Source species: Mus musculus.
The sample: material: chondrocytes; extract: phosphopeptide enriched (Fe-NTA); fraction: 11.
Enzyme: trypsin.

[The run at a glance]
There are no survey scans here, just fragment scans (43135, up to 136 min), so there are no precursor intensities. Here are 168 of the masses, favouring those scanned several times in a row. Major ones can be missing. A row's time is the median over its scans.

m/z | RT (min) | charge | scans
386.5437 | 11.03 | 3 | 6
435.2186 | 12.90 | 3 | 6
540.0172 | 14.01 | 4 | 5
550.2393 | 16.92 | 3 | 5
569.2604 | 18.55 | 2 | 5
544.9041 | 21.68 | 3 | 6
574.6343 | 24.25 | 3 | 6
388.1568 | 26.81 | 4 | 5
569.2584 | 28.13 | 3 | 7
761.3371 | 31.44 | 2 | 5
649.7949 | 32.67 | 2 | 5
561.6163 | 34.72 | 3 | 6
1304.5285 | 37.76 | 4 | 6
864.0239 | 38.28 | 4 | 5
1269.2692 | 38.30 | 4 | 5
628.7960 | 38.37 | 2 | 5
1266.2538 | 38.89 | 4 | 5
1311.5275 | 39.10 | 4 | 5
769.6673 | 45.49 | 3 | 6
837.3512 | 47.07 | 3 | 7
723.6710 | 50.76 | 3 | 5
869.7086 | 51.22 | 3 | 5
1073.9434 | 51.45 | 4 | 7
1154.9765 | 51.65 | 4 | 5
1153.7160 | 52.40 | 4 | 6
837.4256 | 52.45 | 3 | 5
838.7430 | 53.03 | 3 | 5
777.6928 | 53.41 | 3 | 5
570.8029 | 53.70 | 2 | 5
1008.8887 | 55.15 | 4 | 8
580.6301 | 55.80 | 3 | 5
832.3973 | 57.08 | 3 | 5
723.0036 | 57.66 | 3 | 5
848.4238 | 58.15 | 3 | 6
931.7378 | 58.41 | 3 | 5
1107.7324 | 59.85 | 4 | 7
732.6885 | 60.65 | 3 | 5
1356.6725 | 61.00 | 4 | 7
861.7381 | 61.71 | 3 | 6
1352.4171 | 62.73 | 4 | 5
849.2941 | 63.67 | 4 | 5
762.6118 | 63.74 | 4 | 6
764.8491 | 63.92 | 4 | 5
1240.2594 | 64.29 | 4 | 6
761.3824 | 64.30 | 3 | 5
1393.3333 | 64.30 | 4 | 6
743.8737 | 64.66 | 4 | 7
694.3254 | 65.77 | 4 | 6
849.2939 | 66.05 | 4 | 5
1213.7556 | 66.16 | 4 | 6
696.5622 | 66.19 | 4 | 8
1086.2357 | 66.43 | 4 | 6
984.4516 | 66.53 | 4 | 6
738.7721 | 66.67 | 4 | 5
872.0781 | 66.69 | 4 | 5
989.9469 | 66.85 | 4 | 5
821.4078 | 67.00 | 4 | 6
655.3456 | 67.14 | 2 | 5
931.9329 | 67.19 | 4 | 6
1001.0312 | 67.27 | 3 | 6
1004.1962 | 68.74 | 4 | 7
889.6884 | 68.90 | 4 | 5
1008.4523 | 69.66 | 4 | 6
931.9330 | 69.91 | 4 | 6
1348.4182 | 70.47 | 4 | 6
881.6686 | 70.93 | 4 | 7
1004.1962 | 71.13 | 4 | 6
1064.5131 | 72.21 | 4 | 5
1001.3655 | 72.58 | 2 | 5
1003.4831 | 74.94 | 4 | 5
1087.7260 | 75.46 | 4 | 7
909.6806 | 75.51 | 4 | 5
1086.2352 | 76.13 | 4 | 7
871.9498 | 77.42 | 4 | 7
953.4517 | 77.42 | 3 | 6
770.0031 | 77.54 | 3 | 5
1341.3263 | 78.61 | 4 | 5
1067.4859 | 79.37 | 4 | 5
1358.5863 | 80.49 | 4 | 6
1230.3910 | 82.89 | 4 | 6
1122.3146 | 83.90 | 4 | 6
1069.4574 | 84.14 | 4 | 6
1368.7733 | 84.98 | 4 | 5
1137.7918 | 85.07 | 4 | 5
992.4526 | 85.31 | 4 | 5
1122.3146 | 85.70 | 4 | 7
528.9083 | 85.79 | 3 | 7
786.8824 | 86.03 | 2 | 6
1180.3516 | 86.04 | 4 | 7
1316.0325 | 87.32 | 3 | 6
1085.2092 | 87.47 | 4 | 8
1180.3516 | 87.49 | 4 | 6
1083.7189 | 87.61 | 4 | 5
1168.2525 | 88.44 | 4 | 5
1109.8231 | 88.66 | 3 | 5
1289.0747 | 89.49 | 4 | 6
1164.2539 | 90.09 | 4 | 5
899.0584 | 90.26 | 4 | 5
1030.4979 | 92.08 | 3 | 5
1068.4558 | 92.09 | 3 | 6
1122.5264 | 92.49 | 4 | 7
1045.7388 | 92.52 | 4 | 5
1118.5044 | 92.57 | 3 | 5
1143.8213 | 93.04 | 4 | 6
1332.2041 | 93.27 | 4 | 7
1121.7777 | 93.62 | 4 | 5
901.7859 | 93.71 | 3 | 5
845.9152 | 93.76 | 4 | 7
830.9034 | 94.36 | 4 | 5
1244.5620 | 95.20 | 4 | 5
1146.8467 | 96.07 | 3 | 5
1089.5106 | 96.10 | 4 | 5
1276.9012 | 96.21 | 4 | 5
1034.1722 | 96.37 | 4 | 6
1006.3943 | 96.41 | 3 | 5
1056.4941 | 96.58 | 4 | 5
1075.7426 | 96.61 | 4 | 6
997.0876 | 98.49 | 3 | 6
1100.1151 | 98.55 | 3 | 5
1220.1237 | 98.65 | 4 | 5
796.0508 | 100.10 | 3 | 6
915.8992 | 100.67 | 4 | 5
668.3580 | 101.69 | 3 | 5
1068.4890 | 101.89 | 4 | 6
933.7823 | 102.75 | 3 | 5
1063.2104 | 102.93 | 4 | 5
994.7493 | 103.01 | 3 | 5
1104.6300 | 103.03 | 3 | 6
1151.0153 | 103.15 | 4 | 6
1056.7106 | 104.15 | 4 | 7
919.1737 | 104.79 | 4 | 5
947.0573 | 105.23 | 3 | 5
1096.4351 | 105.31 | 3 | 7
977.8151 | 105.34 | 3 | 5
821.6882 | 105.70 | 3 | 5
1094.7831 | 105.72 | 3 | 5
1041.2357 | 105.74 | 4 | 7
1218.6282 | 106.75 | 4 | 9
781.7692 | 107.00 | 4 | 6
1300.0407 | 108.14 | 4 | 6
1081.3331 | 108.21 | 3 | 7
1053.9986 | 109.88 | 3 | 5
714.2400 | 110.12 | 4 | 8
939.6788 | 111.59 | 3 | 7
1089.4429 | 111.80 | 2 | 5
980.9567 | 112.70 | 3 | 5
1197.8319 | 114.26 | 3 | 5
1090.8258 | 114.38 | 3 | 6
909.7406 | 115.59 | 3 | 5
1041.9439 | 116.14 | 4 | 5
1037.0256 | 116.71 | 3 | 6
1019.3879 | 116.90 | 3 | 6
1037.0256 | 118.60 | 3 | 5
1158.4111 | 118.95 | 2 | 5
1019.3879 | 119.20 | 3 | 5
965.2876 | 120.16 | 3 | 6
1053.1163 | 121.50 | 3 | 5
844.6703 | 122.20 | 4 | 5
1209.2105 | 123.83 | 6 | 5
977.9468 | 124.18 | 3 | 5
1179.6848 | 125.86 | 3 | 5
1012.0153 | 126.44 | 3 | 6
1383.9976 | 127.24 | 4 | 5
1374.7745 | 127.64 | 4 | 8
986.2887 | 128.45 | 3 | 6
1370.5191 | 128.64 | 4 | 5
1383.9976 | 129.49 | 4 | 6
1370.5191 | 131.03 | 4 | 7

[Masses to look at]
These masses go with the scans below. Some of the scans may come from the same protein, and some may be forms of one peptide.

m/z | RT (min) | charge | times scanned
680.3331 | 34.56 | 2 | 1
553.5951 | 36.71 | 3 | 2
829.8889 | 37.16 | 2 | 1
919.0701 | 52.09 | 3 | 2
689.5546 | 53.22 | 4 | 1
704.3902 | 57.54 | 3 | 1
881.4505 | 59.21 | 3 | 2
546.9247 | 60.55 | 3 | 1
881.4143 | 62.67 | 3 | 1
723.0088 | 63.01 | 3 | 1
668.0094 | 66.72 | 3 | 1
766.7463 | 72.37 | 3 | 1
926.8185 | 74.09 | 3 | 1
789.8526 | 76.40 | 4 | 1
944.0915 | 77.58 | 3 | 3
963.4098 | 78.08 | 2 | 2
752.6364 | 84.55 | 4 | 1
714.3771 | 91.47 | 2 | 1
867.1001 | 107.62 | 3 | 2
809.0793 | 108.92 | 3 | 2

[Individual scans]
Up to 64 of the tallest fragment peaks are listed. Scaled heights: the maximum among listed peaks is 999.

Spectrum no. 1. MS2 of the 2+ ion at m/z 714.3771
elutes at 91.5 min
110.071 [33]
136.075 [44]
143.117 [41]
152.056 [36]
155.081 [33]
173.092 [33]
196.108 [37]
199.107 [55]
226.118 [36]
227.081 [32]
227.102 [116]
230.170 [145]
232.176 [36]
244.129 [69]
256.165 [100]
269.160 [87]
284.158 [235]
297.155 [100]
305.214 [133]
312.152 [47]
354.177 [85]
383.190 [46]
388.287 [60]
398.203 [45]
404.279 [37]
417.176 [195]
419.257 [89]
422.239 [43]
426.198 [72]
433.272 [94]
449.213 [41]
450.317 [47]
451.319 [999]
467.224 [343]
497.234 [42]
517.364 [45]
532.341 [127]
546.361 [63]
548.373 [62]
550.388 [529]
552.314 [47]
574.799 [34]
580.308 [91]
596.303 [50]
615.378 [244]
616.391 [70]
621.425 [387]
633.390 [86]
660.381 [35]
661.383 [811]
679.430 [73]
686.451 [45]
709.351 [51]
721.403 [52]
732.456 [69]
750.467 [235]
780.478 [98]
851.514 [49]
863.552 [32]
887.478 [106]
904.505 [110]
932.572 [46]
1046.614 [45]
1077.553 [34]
Likeliest peptide: [Acetyl]-AGLNS[Phospho]LEAVK[TMTpro]
Confidence in the match: near certain, 99%
Peak identities:
y1	451.32
y2	550.39
y3	621.43
y4	750.47
y5	863.55
b3	284.16
b4	398.20
y4-H2O	732.46
y6-H3PO4	932.57
y7-H3PO4	1046.61
b5-H3PO4	467.22
b6-H3PO4	580.31
b7-H3PO4	709.35
a3	256.17
cleaved tag	305.21

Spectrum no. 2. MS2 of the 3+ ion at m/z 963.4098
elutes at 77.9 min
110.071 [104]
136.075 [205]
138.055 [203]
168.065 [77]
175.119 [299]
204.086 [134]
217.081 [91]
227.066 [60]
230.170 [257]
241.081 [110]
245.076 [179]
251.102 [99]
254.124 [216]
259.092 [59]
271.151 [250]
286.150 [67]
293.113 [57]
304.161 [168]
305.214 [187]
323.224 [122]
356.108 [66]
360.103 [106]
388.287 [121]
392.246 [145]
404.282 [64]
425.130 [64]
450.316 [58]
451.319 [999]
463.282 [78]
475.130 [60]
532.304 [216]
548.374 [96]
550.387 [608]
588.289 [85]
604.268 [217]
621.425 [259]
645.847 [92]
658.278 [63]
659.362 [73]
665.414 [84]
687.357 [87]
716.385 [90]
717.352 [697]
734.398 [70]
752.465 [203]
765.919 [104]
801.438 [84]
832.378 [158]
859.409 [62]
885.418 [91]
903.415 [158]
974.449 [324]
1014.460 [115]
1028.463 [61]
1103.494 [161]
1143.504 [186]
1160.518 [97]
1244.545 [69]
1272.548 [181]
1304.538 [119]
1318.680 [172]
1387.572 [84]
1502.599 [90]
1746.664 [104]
Likeliest peptide: unknown

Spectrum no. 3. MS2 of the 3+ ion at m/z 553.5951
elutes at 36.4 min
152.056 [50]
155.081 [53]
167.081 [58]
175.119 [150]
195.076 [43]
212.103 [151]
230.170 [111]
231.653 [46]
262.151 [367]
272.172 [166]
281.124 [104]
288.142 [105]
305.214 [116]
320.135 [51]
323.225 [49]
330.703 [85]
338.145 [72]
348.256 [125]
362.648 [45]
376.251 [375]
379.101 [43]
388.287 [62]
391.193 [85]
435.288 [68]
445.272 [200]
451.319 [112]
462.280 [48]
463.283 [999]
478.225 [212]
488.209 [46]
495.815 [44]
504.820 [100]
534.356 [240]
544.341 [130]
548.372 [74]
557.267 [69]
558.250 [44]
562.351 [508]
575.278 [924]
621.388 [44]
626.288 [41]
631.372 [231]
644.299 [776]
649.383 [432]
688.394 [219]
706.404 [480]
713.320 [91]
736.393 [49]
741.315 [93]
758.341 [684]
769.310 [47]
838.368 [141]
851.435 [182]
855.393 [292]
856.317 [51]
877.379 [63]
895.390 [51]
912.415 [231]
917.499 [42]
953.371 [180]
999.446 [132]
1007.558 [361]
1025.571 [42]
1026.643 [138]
Likeliest peptide: [TMTpro]-ASVSGPNS[Phospho]PSESR
Confidence in the match: near certain, 99%
Peak identities:
y1	175.12
y2	262.15
y3	391.19
y4	478.23
y5	575.28
y5(2+)	288.14
y7	856.32
y8	953.37
b1	376.25
b2	463.28
b3	562.35
b4	649.38
b5	706.40
b7	917.50
y5-H2O	557.27
y5-NH3	558.25
y6-H3PO4	644.30
y7-H3PO4	758.34
y8-H3PO4	855.39
y9-H3PO4	912.42
y10-H3PO4	999.45
b2-H2O	445.27
b3-H2O	544.34
b4-H2O	631.37
b5-H2O	688.39
a1	348.26
a2	435.29
a3	534.36
a4	621.39
int(GP)	155.08
int(PN)	212.10
int(PNS[Phospho])	379.10
cleaved tag	305.21

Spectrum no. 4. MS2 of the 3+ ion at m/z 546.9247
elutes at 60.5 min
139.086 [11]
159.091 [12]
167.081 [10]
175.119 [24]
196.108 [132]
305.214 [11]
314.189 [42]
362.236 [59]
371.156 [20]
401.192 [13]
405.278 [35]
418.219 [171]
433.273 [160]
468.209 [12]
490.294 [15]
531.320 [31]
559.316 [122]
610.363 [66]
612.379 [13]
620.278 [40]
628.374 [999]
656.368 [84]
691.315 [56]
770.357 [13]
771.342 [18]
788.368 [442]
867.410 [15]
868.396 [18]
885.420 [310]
Likeliest peptide: [TMTpro]-GAGS[Phospho]PPPASDWGR
Confidence in the match: near certain, 99%
Peak identities:
y1	175.12
y3	418.22
y5	620.28
y6	691.32
y7	788.37
y8	885.42
b1	362.24
b2	433.27
b3	490.29
y3-NH3	401.19
y7-H2O	770.36
y7-NH3	771.34
y8-H2O	867.41
y8-NH3	868.40
b4-H3PO4	559.32
b5-H3PO4	656.37
a2	405.28
int(PASD)	371.16
int(PPASD)	468.21
Imm-W	159.09
cleaved tag	305.21

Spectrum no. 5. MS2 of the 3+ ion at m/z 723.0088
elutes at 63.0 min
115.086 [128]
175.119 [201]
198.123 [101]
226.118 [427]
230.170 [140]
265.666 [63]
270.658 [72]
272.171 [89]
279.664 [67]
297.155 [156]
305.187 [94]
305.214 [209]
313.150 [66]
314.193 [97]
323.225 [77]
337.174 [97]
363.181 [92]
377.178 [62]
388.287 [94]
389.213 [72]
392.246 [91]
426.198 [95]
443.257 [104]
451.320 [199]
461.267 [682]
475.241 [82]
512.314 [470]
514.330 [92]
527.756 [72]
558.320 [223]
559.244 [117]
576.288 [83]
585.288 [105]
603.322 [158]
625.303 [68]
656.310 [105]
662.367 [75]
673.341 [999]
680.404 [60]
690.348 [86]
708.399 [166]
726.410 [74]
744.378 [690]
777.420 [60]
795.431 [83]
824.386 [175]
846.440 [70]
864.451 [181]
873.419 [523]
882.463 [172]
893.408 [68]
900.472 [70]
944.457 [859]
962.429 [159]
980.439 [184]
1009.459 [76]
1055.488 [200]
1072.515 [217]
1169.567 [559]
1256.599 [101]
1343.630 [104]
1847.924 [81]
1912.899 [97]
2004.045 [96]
Likeliest peptide: [TMTpro]-SS[Phospho]PPASSPQAEAPTGGWR
Confidence in the match: near certain, 98%
Peak identities:
y1	175.12
y4	475.24
y5	576.29
y6	673.34
y6(2+)	337.17
y7	744.38
y8	873.42
y9	944.46
y10	1072.52
y11	1169.57
y11(2+)	585.29
y12	1256.60
y13	1343.63
b1	392.25
b2	559.24
b5	824.39
y10-NH3	1055.49
y10-H2O(2+)	527.76
b2-H3PO4	461.27
b3-H3PO4	558.32
b5-H3PO4	726.41
b6-H2O	893.41
b7-H3PO4	900.47
b7-H2O	980.44
prec-H3PO4(3+)	690.35
int(PQ-CO)	198.12
int(PQ)	226.12
int(PQA)	297.16
int(SPQ)	313.15
int(PQAE)	426.20
cleaved tag	305.21

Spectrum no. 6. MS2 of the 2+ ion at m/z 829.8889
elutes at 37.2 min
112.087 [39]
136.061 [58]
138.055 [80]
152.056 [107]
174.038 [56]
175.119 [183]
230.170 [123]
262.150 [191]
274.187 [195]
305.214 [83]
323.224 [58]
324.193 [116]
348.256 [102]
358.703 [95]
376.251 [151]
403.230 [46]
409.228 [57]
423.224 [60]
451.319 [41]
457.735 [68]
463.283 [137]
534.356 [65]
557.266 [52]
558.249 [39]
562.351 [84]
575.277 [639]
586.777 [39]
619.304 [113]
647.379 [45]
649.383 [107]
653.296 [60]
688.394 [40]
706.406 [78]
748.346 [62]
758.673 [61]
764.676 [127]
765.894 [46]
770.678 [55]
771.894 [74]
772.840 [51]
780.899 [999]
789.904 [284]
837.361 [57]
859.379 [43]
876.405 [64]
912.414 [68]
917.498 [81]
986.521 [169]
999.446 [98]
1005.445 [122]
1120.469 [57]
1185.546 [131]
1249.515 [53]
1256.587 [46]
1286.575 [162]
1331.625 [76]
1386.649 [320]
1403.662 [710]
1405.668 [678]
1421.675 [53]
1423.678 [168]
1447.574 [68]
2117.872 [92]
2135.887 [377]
Same neutral mass as scan 3, in a different charge state. Recurring here: that scan's b2, b3, b4, b5, b7, y1, y2 and y5.
Likeliest peptide: [TMTpro]-ASVSGPNS[Phospho]PSESR
Confidence in the match: near certain, 99%
Peak identities:
y1	175.12
y2	262.15
y5	575.28
b1	376.25
b2	463.28
b3	562.35
b4	649.38
b5	706.41
b7	917.50
y5-H2O	557.27
y5-NH3	558.25
y9-H3PO4	912.41
y10-H3PO4	999.45
y12-H3PO4	1185.55
b5-H2O	688.39
b8-H3PO4	986.52
a1	348.26
a3	534.36
prec-H3PO4(2+)	780.90
Imm-R-NH3	112.09
cleaved tag	305.21

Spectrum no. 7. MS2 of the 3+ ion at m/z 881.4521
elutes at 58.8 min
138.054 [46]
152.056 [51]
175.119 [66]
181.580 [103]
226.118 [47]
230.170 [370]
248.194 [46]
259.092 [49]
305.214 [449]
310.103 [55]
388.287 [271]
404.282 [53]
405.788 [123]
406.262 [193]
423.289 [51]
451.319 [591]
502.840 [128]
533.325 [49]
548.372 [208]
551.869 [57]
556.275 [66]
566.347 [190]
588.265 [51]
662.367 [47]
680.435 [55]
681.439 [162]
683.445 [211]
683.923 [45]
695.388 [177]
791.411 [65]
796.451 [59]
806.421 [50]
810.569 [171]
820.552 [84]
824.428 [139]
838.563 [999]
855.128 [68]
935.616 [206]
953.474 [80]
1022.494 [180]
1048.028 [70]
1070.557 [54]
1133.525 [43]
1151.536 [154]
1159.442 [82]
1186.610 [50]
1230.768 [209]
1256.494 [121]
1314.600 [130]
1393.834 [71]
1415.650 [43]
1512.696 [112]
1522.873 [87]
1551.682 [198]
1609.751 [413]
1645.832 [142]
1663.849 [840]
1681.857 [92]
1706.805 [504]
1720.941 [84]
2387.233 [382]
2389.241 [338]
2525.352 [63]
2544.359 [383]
Likeliest peptide: [TMTpro]-TK[TMTpro]PPPTYES[Phospho]EEEDK[TMTpro]
Confidence in the match: near certain, 99%
Peak identities:
y1	451.32
y2	566.35
y3	695.39
y4	824.43
y5	953.47
b1	406.26
b2	838.56
b3	935.62
b6	1230.77
b7	1393.83
b8	1522.87
y4-H2O	806.42
y6-H3PO4	1022.49
y7-H3PO4	1151.54
y8-H3PO4	1314.60
y9-H3PO4	1415.65
y10-H3PO4	1512.70
y11-H3PO4	1609.75
y12-H3PO4	1706.81
b2-H2O	820.55
b9-H3PO4(2+)	796.45
b10-H3PO4	1720.94
a2	810.57
int(EE)	259.09
int(PPPTY)	556.28
int(PPTYE)	588.27
cleaved tag	305.21

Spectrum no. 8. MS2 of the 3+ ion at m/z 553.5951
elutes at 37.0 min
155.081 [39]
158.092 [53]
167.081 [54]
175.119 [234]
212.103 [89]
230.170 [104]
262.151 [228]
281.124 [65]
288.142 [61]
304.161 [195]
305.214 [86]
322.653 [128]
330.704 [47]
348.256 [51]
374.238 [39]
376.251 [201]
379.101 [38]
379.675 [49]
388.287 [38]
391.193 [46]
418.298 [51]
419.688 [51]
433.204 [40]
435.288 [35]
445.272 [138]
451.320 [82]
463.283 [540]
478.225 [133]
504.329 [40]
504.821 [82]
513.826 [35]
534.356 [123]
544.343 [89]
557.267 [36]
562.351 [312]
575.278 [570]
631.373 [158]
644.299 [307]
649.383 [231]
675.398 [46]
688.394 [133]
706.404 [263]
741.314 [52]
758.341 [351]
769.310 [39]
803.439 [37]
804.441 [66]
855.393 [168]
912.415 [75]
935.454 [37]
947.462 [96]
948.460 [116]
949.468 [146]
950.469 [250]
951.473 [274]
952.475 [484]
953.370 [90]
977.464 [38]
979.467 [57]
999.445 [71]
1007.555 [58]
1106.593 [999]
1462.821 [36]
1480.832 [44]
The same precursor as scan 3. The peaks in common include scan 3's b5, y1, y2, y3, y4, y5, y5(2+) and y8.
Likeliest peptide: [TMTpro]-ASVSGPNS[Phospho]PSESR
Confidence in the match: near certain, 99%
Peak identities:
y1	175.12
y2	262.15
y3	391.19
y4	478.23
y5	575.28
y5(2+)	288.14
y8	953.37
b1	376.25
b2	463.28
b3	562.35
b4	649.38
b5	706.40
y1-NH3	158.09
y5-H2O	557.27
y6-H3PO4	644.30
y6-H3PO4(2+)	322.65
y7-H3PO4	758.34
y7-H3PO4(2+)	379.68
y8-H3PO4	855.39
y9-H3PO4	912.42
y10-H3PO4	999.45
b2-H2O	445.27
b3-H2O	544.34
b4-H2O	631.37
b5-H2O	688.39
a1	348.26
a2	435.29
a3	534.36
int(GP)	155.08
int(PN)	212.10
int(PNS[Phospho])	379.10
cleaved tag	305.21

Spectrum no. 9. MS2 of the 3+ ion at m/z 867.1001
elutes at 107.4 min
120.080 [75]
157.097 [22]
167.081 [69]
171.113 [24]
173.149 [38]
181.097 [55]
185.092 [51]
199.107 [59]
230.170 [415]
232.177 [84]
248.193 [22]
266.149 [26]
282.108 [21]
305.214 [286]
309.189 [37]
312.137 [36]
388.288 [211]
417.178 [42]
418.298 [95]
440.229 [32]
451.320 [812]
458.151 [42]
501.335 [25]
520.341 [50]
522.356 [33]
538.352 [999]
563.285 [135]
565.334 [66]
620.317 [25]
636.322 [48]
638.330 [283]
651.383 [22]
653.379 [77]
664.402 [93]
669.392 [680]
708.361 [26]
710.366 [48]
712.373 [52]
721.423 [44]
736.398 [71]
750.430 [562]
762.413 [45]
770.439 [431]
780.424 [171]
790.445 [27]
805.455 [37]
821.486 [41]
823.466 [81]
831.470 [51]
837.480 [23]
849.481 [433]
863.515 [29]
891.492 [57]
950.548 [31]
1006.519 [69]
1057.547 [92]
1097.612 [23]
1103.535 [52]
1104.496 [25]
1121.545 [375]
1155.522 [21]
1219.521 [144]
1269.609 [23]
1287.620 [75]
Likeliest peptide: [TMTpro]-IM[Oxidation]VGS[Phospho]TDDPSVFSLPDSK[TMTpro]
Confidence in the match: likely, 75%
Other candidates: [TMTpro]-IM[Oxidation]VGST[Phospho]DDPSVFSLPDSK[TMTpro] (long shot, 20%)
Same sequence; the site is what is uncertain.
Peak identities for the leading candidate:
y1	451.32
y2	538.35
y3	653.38
y4	750.43
y5	863.52
y6	950.55
y7	1097.61
b1	418.30
b2	565.33
b3	664.40
b4	721.42
b7	1104.50
b8	1219.52
y2-H2O	520.34
b2-CH4SO	501.34
b5-H3PO4	790.45
b6-H3PO4	891.49
b7-H3PO4	1006.52
b8-H3PO4	1121.55
b8-CH4SO	1155.52
int(VG)	157.10
int(PS-H2O)	167.08
int(PS)	185.09
Imm-F	120.08
cleaved tag	305.21

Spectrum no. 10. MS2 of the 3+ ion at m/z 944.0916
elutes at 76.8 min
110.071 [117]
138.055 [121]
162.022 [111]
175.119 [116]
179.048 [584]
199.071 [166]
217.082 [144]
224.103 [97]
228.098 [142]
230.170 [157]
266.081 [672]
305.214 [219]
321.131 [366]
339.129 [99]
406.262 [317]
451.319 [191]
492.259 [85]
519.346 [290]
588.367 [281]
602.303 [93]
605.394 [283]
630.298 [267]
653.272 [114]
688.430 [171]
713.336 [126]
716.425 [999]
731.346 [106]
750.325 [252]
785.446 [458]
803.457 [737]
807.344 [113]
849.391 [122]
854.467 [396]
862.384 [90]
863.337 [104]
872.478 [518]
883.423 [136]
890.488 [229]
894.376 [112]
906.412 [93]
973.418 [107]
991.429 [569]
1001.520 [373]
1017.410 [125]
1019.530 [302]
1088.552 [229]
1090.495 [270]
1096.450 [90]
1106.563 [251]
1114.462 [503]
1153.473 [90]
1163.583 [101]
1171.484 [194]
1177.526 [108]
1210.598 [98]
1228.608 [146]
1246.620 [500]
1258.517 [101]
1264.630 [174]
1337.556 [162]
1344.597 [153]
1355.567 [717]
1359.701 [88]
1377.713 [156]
Likeliest peptide: [TMTpro]-TLS[Phospho]QSSESGTLPSGPPGHTMEVSC[Carbamidomethyl]
Confidence in the match: very likely, 95%
Peak identities:
y1	179.05
y2	266.08
y7	863.34
y9	1017.41
y10	1114.46
y11	1171.48
y12	1258.52
y13	1355.57
b1	406.26
b2	519.35
y10-H2O	1096.45
y11-H2O	1153.47
y13-H2O	1337.56
b3-H3PO4	588.37
b4-H3PO4	716.43
b5-H3PO4	803.46
b5-H2O	883.42
b6-H3PO4	890.49
b7-H3PO4	1019.53
b8-H3PO4	1106.56
b9-H3PO4	1163.58
b10-H3PO4	1264.63
b10-H2O	1344.60
b11-H3PO4	1377.71
int(SE-H2O)	199.07
int(SE)	217.08
int(PGHTME)	653.27
Imm-H	110.07
cleaved tag	305.21

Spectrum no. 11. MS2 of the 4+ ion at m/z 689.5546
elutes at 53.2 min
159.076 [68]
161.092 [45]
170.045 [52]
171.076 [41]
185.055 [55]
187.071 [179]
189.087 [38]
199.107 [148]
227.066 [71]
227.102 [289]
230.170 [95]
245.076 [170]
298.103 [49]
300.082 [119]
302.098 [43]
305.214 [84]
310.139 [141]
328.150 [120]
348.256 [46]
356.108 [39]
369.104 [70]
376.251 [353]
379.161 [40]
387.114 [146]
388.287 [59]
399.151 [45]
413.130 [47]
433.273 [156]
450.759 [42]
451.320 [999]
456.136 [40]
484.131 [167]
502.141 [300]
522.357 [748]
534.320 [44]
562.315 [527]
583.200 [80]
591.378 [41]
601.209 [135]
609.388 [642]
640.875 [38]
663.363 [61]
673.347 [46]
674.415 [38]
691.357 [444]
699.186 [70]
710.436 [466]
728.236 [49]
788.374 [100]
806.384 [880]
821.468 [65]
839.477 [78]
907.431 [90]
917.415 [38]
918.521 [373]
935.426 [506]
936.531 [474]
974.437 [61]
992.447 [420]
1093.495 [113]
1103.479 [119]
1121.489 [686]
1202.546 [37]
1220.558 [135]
Likeliest peptide: [TMTpro]-AGEEDEGEVDSDS[Phospho]DPETSAK[TMTpro]
Confidence in the match: toss-up, 55%
Other candidates: [TMTpro]-AGEEDEGEVDS[Phospho]DSDPETSAK[TMTpro] (toss-up, 45%)
Same sequence; the site is what is uncertain.
Peak identities for the leading candidate:
y1	451.32
y2	522.36
y3	609.39
y4	710.44
y5	839.48
y6	936.53
b1	376.25
b2	433.27
b3	562.32
b4	691.36
b5	806.38
b6	935.43
b7	992.45
b8	1121.49
b9	1220.56
y3-H2O	591.38
y5-H2O	821.47
y6-H2O	918.52
b4-H2O	673.35
b5-H2O	788.37
b6-H2O	917.42
b7-H2O	974.44
b8-H2O	1103.48
b9-H2O	1202.55
a1	348.26
a3	534.32
a4	663.36
a6	907.43
a8	1093.50
int(SA)	159.08
int(TS-CO)	161.09
int(TS-H2O)	171.08
int(GE)	187.07
int(TS)	189.09
int(PE-CO)	199.11
int(ED-H2O)	227.07
int(PE)	227.10
int(ED)	245.08
int(DEG)	302.10
int(PET-H2O)	310.14
int(PET)	328.15
cleaved tag	305.21

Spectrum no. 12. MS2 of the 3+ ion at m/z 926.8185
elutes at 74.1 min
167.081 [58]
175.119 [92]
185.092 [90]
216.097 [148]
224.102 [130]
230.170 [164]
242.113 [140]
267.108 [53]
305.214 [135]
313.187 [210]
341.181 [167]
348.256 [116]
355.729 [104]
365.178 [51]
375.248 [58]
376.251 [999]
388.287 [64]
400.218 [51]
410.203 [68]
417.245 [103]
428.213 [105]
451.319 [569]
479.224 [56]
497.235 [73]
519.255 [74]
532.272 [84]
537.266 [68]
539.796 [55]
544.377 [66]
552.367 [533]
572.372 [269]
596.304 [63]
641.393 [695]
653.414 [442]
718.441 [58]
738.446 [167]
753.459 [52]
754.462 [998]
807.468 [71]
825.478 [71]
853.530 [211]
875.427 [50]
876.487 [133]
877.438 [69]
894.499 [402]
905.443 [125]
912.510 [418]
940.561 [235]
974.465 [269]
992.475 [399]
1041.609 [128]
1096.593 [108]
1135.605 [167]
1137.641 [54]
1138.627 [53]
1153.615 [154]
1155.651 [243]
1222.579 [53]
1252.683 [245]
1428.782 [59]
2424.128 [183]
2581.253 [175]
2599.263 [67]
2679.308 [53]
Likeliest peptide: [TMTpro]-APVS[Phospho]PSSPSGVSSVNTSVTTTK[TMTpro]
Confidence in the match: near certain, 99%
Peak identities:
y1	451.32
y2	552.37
y3	653.41
y4	754.46
y5	853.53
y6	940.56
y7	1041.61
y8	1155.65
y11	1428.78
b1	376.25
b3	572.37
y8-H2O	1137.64
y8-NH3	1138.63
b4-H3PO4	641.39
b5-H3PO4	738.45
b6-H3PO4	825.48
b6-H2O	905.44
b7-H3PO4	912.51
b7-H2O	992.48
b9-H3PO4	1096.59
b10-H3PO4	1153.62
b11-H3PO4	1252.68
a1	348.26
a3	544.38
int(PS-H2O)	167.08
int(PS)	185.09
int(NT)	216.10
int(PSG-H2O)	224.10
int(PSG)	242.11
int(PSGV)	341.18
int(PSGVS)	428.21
cleaved tag	305.21

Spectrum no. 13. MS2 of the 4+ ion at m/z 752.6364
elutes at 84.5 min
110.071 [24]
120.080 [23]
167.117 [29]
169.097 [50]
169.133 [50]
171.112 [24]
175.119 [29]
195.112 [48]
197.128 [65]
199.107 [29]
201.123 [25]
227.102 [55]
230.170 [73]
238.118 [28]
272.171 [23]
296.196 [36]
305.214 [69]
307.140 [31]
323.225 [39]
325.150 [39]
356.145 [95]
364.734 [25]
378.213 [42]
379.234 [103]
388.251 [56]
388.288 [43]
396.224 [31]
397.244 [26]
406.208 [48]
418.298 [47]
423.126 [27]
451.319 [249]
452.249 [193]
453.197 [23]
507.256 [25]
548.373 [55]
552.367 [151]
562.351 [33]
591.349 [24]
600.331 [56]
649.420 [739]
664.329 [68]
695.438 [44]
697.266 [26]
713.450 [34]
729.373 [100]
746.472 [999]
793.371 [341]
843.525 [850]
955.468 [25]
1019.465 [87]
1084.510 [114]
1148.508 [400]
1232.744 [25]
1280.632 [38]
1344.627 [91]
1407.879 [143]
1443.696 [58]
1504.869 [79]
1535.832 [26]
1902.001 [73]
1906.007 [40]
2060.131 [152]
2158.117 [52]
Likeliest peptide: [TMTpro]-M[Oxidation]PDEPEEPVVTVSS[Phospho]PAVPPPTK[TMTpro]
Confidence in the match: likely, 75%
Other candidates: [TMTpro]-M[Oxidation]PDEPEEPVVTVS[Phospho]SPAVPPPTK[TMTpro] (long shot, 20%); [TMTpro]-M[Oxidation]PDEPEEPVVT[Phospho]VSSPAVPPPTK[TMTpro] (long shot, 5%)
Same sequence; the site is what is uncertain.
Peak identities for the leading candidate:
y1	451.32
y2	552.37
y3	649.42
y4	746.47
y5	843.53
b1	452.25
b3	664.33
b4	793.37
b6	1019.47
b7	1148.51
b9	1344.63
b10	1443.70
y4-H2O(2+)	364.73
b3-CH4SO	600.33
b4-CH4SO	729.37
b6-CH4SO	955.47
b7-CH4SO	1084.51
b9-CH4SO	1280.63
int(PP-CO)	167.12
int(PA)	169.10
int(PV-CO)	169.13
int(AV)	171.11
int(PP)	195.11
int(PV)	197.13
int(PT)	199.11
int(VT)	201.12
int(EP)	227.10
int(PVV)	296.20
int(EPE)	356.15
int(PVVT)	397.24
int(SS[Phospho]PA)	423.13
int(PEEP)	453.20
int(PDEPEE)	697.27
cleaved tag	305.21

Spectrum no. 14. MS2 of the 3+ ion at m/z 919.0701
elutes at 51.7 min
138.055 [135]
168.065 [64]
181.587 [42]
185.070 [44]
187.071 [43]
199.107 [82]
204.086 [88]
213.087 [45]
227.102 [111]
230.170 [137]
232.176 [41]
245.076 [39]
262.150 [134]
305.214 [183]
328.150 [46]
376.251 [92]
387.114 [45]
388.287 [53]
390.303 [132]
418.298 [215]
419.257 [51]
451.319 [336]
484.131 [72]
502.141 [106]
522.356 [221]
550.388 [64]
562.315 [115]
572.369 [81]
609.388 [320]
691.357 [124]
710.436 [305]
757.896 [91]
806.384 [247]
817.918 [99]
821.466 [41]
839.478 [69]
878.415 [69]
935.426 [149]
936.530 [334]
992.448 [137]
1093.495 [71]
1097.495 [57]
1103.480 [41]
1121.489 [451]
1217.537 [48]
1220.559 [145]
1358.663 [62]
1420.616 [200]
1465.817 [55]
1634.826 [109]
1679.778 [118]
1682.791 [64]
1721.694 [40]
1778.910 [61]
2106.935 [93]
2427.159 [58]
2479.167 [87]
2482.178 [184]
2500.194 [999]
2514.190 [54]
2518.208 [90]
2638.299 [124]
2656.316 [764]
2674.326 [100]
Likeliest peptide: [TMTpro]-AGEEDEGEVDSDS[Phospho]DPETSAK[TMTpro]
Confidence in the match: toss-up, 55%
Other candidates: [TMTpro]-AGEEDEGEVDS[Phospho]DSDPETSAK[TMTpro] (toss-up, 40%)
Same sequence; the site is what is uncertain.
Peak identities for the leading candidate:
y1	451.32
y2	522.36
y3	609.39
y4	710.44
y5	839.48
y6	936.53
y10	1420.62
b1	376.25
b3	562.32
b4	691.36
b5	806.38
b6	935.43
b7	992.45
b8	1121.49
b9	1220.56
y5-H2O	821.47
b8-H2O	1103.48
b14-H3PO4	1721.69
a8	1093.50
int(PET)	328.15
cleaved tag	305.21

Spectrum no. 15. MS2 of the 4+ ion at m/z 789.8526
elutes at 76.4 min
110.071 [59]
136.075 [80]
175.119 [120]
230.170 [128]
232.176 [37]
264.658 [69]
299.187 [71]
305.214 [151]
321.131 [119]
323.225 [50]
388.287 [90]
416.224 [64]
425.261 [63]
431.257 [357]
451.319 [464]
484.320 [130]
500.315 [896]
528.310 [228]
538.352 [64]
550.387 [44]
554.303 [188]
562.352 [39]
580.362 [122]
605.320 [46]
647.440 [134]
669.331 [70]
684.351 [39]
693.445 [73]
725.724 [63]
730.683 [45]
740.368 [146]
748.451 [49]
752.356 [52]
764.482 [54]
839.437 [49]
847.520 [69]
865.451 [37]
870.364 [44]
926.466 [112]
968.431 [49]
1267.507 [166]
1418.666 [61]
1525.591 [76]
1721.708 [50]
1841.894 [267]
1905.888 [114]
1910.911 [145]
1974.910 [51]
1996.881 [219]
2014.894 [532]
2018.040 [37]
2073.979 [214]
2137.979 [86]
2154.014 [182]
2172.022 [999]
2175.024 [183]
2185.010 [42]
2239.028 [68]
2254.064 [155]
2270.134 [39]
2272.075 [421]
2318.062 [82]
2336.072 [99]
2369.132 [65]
Likeliest peptide: [TMTpro]-GS[Phospho]PPPTYS[Phospho]PSM[Oxidation]RPTYMSVADEHLR
Confidence in the match: very likely, 90%
Peak identities:
y1	175.12
y3	425.26
y4	554.30
y5	669.33
y6	740.37
y7	839.44
y8	926.47
y12	1418.67
y16	1905.89
y16-CH4SO	1841.89
y17-H3PO4	1974.91
y18-H3PO4	2137.98
y19-H3PO4	2239.03
y20-H3PO4	2336.07
b2-H3PO4	431.26
b3-H3PO4	528.31
b12-NH3	1721.71
Imm-H	110.07
Imm-Y	136.08
cleaved tag	305.21

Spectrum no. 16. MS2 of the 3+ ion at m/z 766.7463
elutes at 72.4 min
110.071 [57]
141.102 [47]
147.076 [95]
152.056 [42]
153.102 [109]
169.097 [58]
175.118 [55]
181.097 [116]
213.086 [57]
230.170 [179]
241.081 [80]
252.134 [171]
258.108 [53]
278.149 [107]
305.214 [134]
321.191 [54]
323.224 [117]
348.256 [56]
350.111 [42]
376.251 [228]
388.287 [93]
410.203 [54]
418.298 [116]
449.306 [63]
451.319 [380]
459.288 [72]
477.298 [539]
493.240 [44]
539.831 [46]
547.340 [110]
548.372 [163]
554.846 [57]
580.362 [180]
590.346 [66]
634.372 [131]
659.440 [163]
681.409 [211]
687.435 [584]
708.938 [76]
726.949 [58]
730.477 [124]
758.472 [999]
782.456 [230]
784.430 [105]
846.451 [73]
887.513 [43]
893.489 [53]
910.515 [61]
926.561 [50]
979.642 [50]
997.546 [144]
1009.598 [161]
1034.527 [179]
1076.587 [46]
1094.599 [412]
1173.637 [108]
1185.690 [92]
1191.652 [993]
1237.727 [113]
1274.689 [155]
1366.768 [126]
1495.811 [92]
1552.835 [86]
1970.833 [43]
Likeliest peptide: [TMTpro]-ATPLAPAT[Phospho]PPSQTTEK[TMTpro]
Confidence in the match: near certain, 99%
Peak identities:
y1	451.32
y2	580.36
y3	681.41
y4	782.46
y5	910.52
y6	997.55
y7	1094.60
y8	1191.65
b1	376.25
b2	477.30
b4	687.44
b5	758.47
b7	926.56
y5-NH3	893.49
y7-H2O	1076.59
y8-H2O	1173.64
y9-H3PO4	1274.69
b2-H2O	459.29
b8-H3PO4	1009.60
a1	348.26
a2	449.31
a4	659.44
a5	730.48
int(AP-CO)	141.10
int(AP)	169.10
int(PAT[Phospho])	350.11
int(PPSQ)	410.20
cleaved tag	305.21

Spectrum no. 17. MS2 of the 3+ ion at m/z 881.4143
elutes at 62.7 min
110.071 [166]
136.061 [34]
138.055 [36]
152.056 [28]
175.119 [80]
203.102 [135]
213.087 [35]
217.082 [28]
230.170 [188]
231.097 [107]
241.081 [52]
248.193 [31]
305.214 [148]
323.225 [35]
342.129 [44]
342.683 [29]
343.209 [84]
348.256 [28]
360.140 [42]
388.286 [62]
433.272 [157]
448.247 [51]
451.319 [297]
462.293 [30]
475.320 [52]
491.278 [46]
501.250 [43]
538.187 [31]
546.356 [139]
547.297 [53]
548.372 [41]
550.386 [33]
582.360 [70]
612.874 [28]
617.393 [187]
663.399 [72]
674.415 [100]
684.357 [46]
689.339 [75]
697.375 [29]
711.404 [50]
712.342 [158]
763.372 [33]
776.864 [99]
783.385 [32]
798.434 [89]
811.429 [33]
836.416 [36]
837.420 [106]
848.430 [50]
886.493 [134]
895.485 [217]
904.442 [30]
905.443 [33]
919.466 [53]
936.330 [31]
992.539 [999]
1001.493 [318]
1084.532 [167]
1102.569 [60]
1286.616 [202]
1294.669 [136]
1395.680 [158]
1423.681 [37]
Likeliest peptide: [TMTpro]-QIAGPDSES[Phospho]DHEPPSEMK[TMTpro]
Confidence in the match: very likely, 90%
Other candidates: [TMTpro]-QIAGPDS[Phospho]ESDHEPPSEMK[TMTpro] (long shot, 5%)
Same sequence; the site is what is uncertain.
Peak identities for the leading candidate:
y1	451.32
y2	582.36
y3	711.40
y4	798.43
y5	895.49
y5(2+)	448.25
y6	992.54
b1	433.27
b2	546.36
b3	617.39
b4	674.42
b6	886.49
b8	1102.57
b10-H3PO4	1286.62
b11-H3PO4	1423.68
b11-H3PO4(2+)	712.34
b12-H3PO4(2+)	776.86
int(PD)	213.09
int(SE)	217.08
Imm-H	110.07
cleaved tag	305.21

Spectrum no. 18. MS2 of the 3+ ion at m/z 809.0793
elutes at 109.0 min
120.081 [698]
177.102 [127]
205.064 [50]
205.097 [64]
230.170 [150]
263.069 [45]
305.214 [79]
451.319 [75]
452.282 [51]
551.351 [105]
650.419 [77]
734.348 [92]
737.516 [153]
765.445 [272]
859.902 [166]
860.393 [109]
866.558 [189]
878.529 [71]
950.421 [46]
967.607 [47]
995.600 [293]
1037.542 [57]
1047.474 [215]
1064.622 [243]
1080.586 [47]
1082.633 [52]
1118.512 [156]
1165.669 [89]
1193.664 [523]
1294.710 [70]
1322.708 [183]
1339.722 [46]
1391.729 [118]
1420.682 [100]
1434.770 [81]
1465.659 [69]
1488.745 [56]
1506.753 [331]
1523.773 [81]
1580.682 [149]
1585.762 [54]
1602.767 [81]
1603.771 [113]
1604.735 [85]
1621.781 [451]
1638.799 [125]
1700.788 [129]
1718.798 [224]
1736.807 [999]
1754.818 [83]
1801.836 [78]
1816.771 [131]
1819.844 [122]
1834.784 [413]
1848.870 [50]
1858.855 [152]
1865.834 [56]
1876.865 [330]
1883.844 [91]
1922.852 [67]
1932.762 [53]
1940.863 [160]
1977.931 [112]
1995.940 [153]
Likeliest peptide: [TMTpro]-FVVDLSDQVAPTDIEEGMR
Confidence in the match: near certain, 99%
Peak identities:
y6	734.35
y8	950.42
y9	1047.47
y10	1118.51
b1	452.28
b2	551.35
b3	650.42
b4	765.45
b5	878.53
b7	1080.59
Imm-F	120.08
cleaved tag	305.21

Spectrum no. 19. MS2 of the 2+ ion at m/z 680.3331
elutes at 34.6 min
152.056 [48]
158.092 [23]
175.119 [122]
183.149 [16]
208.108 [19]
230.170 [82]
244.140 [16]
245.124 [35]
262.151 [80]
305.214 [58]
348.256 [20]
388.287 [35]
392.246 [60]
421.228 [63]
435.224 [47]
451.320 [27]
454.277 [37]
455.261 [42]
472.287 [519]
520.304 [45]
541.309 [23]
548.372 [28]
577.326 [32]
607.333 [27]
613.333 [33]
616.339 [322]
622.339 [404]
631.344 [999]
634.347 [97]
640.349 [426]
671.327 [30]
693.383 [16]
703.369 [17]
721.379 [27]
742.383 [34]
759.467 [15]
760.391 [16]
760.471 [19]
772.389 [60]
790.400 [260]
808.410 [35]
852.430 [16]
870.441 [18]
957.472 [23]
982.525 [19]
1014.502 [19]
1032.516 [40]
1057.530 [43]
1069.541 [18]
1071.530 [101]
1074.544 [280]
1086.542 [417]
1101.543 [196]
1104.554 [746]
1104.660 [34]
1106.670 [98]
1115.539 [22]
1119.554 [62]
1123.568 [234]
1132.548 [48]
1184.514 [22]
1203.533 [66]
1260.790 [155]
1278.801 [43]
Likeliest peptide: [TMTpro]-SQGGSS[Phospho]PLSR
Confidence in the match: near certain, 99%
Peak identities:
y1	175.12
y2	262.15
y4	472.29
b1	392.25
b2	520.30
b3	577.33
b4	634.35
b5	721.38
y1-NH3	158.09
y2-H2O	244.14
y2-NH3	245.12
y4-H2O	454.28
y4-NH3	455.26
y5-H3PO4	541.31
y8-H3PO4	742.38
y9-H3PO4	870.44
b4-H2O	616.34
b5-H2O	703.37
b6-H3PO4	790.40
a5	693.38
prec-H3PO4(2+)	631.34
prec-H2O(2+)	671.33
cleaved tag	305.21

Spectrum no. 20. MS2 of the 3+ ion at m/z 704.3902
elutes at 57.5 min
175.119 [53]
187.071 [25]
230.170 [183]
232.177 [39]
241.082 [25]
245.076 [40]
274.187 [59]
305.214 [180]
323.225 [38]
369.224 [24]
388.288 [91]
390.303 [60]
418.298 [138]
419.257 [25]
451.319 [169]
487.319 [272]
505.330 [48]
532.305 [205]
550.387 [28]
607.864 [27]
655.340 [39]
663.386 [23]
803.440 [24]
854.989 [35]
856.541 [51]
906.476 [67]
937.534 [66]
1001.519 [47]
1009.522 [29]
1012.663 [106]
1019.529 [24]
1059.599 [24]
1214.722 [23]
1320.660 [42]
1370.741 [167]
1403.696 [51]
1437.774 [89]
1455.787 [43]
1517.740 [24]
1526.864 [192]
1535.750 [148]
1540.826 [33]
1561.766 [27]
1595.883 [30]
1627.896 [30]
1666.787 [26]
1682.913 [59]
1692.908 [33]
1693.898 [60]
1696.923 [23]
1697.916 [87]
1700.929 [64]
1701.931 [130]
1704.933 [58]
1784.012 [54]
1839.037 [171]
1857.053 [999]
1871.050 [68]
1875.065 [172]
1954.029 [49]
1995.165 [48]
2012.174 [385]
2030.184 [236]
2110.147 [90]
Likeliest peptide: [TMTpro]-ISPS[Phospho]QSDEK[TMTpro]K[TMTpro]
Confidence in the match: toss-up, 55%
Other candidates: [TMTpro]-IS[Phospho]PSQSDEK[TMTpro]K[TMTpro] (toss-up, 40%)
Same sequence; the site is what is uncertain.
Peak identities for the leading candidate:
y1	451.32
y3	1012.66
y5	1214.72
y5(2+)	607.86
b1	418.30
b2	505.33
y6-NH3(2+)	663.39
y9-H3PO4	1595.88
b2-H2O	487.32
b7-H3PO4	1001.52
a1	390.30
cleaved tag	305.21

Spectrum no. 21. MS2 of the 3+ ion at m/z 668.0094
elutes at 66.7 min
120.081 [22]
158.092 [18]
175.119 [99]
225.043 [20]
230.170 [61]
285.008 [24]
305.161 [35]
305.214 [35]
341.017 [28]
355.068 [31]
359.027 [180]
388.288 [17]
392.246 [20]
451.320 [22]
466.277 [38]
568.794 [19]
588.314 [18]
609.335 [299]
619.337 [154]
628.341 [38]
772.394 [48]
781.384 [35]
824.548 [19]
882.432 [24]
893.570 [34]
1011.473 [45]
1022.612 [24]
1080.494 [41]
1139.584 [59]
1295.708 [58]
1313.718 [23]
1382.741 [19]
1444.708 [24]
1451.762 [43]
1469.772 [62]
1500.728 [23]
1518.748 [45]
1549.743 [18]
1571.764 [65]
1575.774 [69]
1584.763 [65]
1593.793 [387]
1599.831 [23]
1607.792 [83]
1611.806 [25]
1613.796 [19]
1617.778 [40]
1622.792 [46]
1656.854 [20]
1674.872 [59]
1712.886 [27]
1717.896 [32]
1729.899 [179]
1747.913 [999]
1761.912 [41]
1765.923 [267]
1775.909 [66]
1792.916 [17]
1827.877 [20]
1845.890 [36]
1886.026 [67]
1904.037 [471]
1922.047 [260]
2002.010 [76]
Likeliest peptide: [TMTpro]-SK[TMTpro]S[Phospho]ETGDSSIFR
Confidence in the match: near certain, 99%
Peak identities:
y1	175.12
y5	609.34
y7	781.38
y8	882.43
y9	1011.47
b1	392.25
b2	824.55
y1-NH3	158.09
y2-NH3	305.16
y10-H3PO4	1080.49
b3-H3PO4	893.57
b4-H3PO4	1022.61
b7-H3PO4	1295.71
b8-H3PO4	1382.74
b9-H3PO4	1469.77
b9-H2O	1549.74
prec	2002.01
Imm-F	120.08
cleaved tag	305.21

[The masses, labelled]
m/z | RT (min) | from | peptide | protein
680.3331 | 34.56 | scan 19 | [TMTpro]-SQGGSS[Phospho]PLSR | Sipa1l1
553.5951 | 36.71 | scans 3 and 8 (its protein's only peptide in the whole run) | [TMTpro]-ASVSGPNS[Phospho]PSESR | Mid2 (rests on one peptide)
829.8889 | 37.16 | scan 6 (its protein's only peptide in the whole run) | [TMTpro]-ASVSGPNS[Phospho]PSESR | Mid2 (rests on one peptide)
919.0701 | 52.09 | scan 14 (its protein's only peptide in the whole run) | [TMTpro]-AGEEDEGEVDSDS[Phospho]DPETSAK[TMTpro] (site uncertain) | Nbas (rests on one peptide)
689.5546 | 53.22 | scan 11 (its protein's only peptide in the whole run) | [TMTpro]-AGEEDEGEVDSDS[Phospho]DPETSAK[TMTpro] (site uncertain) | Nbas (rests on one peptide)
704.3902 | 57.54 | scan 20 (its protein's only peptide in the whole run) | [TMTpro]-ISPS[Phospho]QSDEK[TMTpro]K[TMTpro] (site uncertain) | Znf521 (rests on one peptide)
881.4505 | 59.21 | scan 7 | [TMTpro]-TK[TMTpro]PPPTYES[Phospho]EEEDK[TMTpro] | Brd4
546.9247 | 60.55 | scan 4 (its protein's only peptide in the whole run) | [TMTpro]-GAGS[Phospho]PPPASDWGR | Fbxo4 (rests on one peptide)
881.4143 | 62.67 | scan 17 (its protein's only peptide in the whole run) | [TMTpro]-QIAGPDSES[Phospho]DHEPPSEMK[TMTpro] (site uncertain) | Ncapg (rests on one peptide)
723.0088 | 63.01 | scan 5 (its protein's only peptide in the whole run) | [TMTpro]-SS[Phospho]PPASSPQAEAPTGGWR | GRK6 (rests on one peptide)
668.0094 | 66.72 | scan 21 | [TMTpro]-SK[TMTpro]S[Phospho]ETGDSSIFR | Sipa1l1
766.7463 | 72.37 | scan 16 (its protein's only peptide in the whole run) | [TMTpro]-ATPLAPAT[Phospho]PPSQTTEK[TMTpro] | Zfp212 (rests on one peptide)
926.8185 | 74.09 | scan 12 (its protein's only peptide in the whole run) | [TMTpro]-APVS[Phospho]PSSPSGVSSVNTSVTTTK[TMTpro] | Golga5 (rests on one peptide)
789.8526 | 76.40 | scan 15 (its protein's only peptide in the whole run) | [TMTpro]-GS[Phospho]PPPTYS[Phospho]PSM[Oxidation]RPTYMSVADEHLR | Ttyh2 (rests on one peptide)
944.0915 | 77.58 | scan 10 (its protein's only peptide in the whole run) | [TMTpro]-TLS[Phospho]QSSESGTLPSGPPGHTMEVSC[Carbamidomethyl] | Ndrg2 (rests on one peptide)
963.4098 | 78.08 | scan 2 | unknown | -
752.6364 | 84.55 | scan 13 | [TMTpro]-M[Oxidation]PDEPEEPVVTVSS[Phospho]PAVPPPTK[TMTpro] (site uncertain) | Brd4
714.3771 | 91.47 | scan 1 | [Acetyl]-AGLNS[Phospho]LEAVK[TMTpro] | Tpm4
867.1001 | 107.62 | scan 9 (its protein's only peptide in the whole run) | [TMTpro]-IM[Oxidation]VGS[Phospho]TDDPSVFSLPDSK[TMTpro] (site uncertain) | Prkab2 (rests on one peptide)
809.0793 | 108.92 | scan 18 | [TMTpro]-FVVDLSDQVAPTDIEEGMR | Psmc2

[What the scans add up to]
- Scans 7 and 13: 2 peptides of Bromodomain-containing protein 4 (Brd4, Q9ESU6). These scans cover residues 458-479 and 594-607 of its 1400 residues.
- Scans 19 and 21: 2 peptides of Signal-induced proliferation-associated 1-like protein 1 (Sipa1l1, Q8C0T5). These scans cover residues 286-297 and 1379-1388 of its 1782 residues.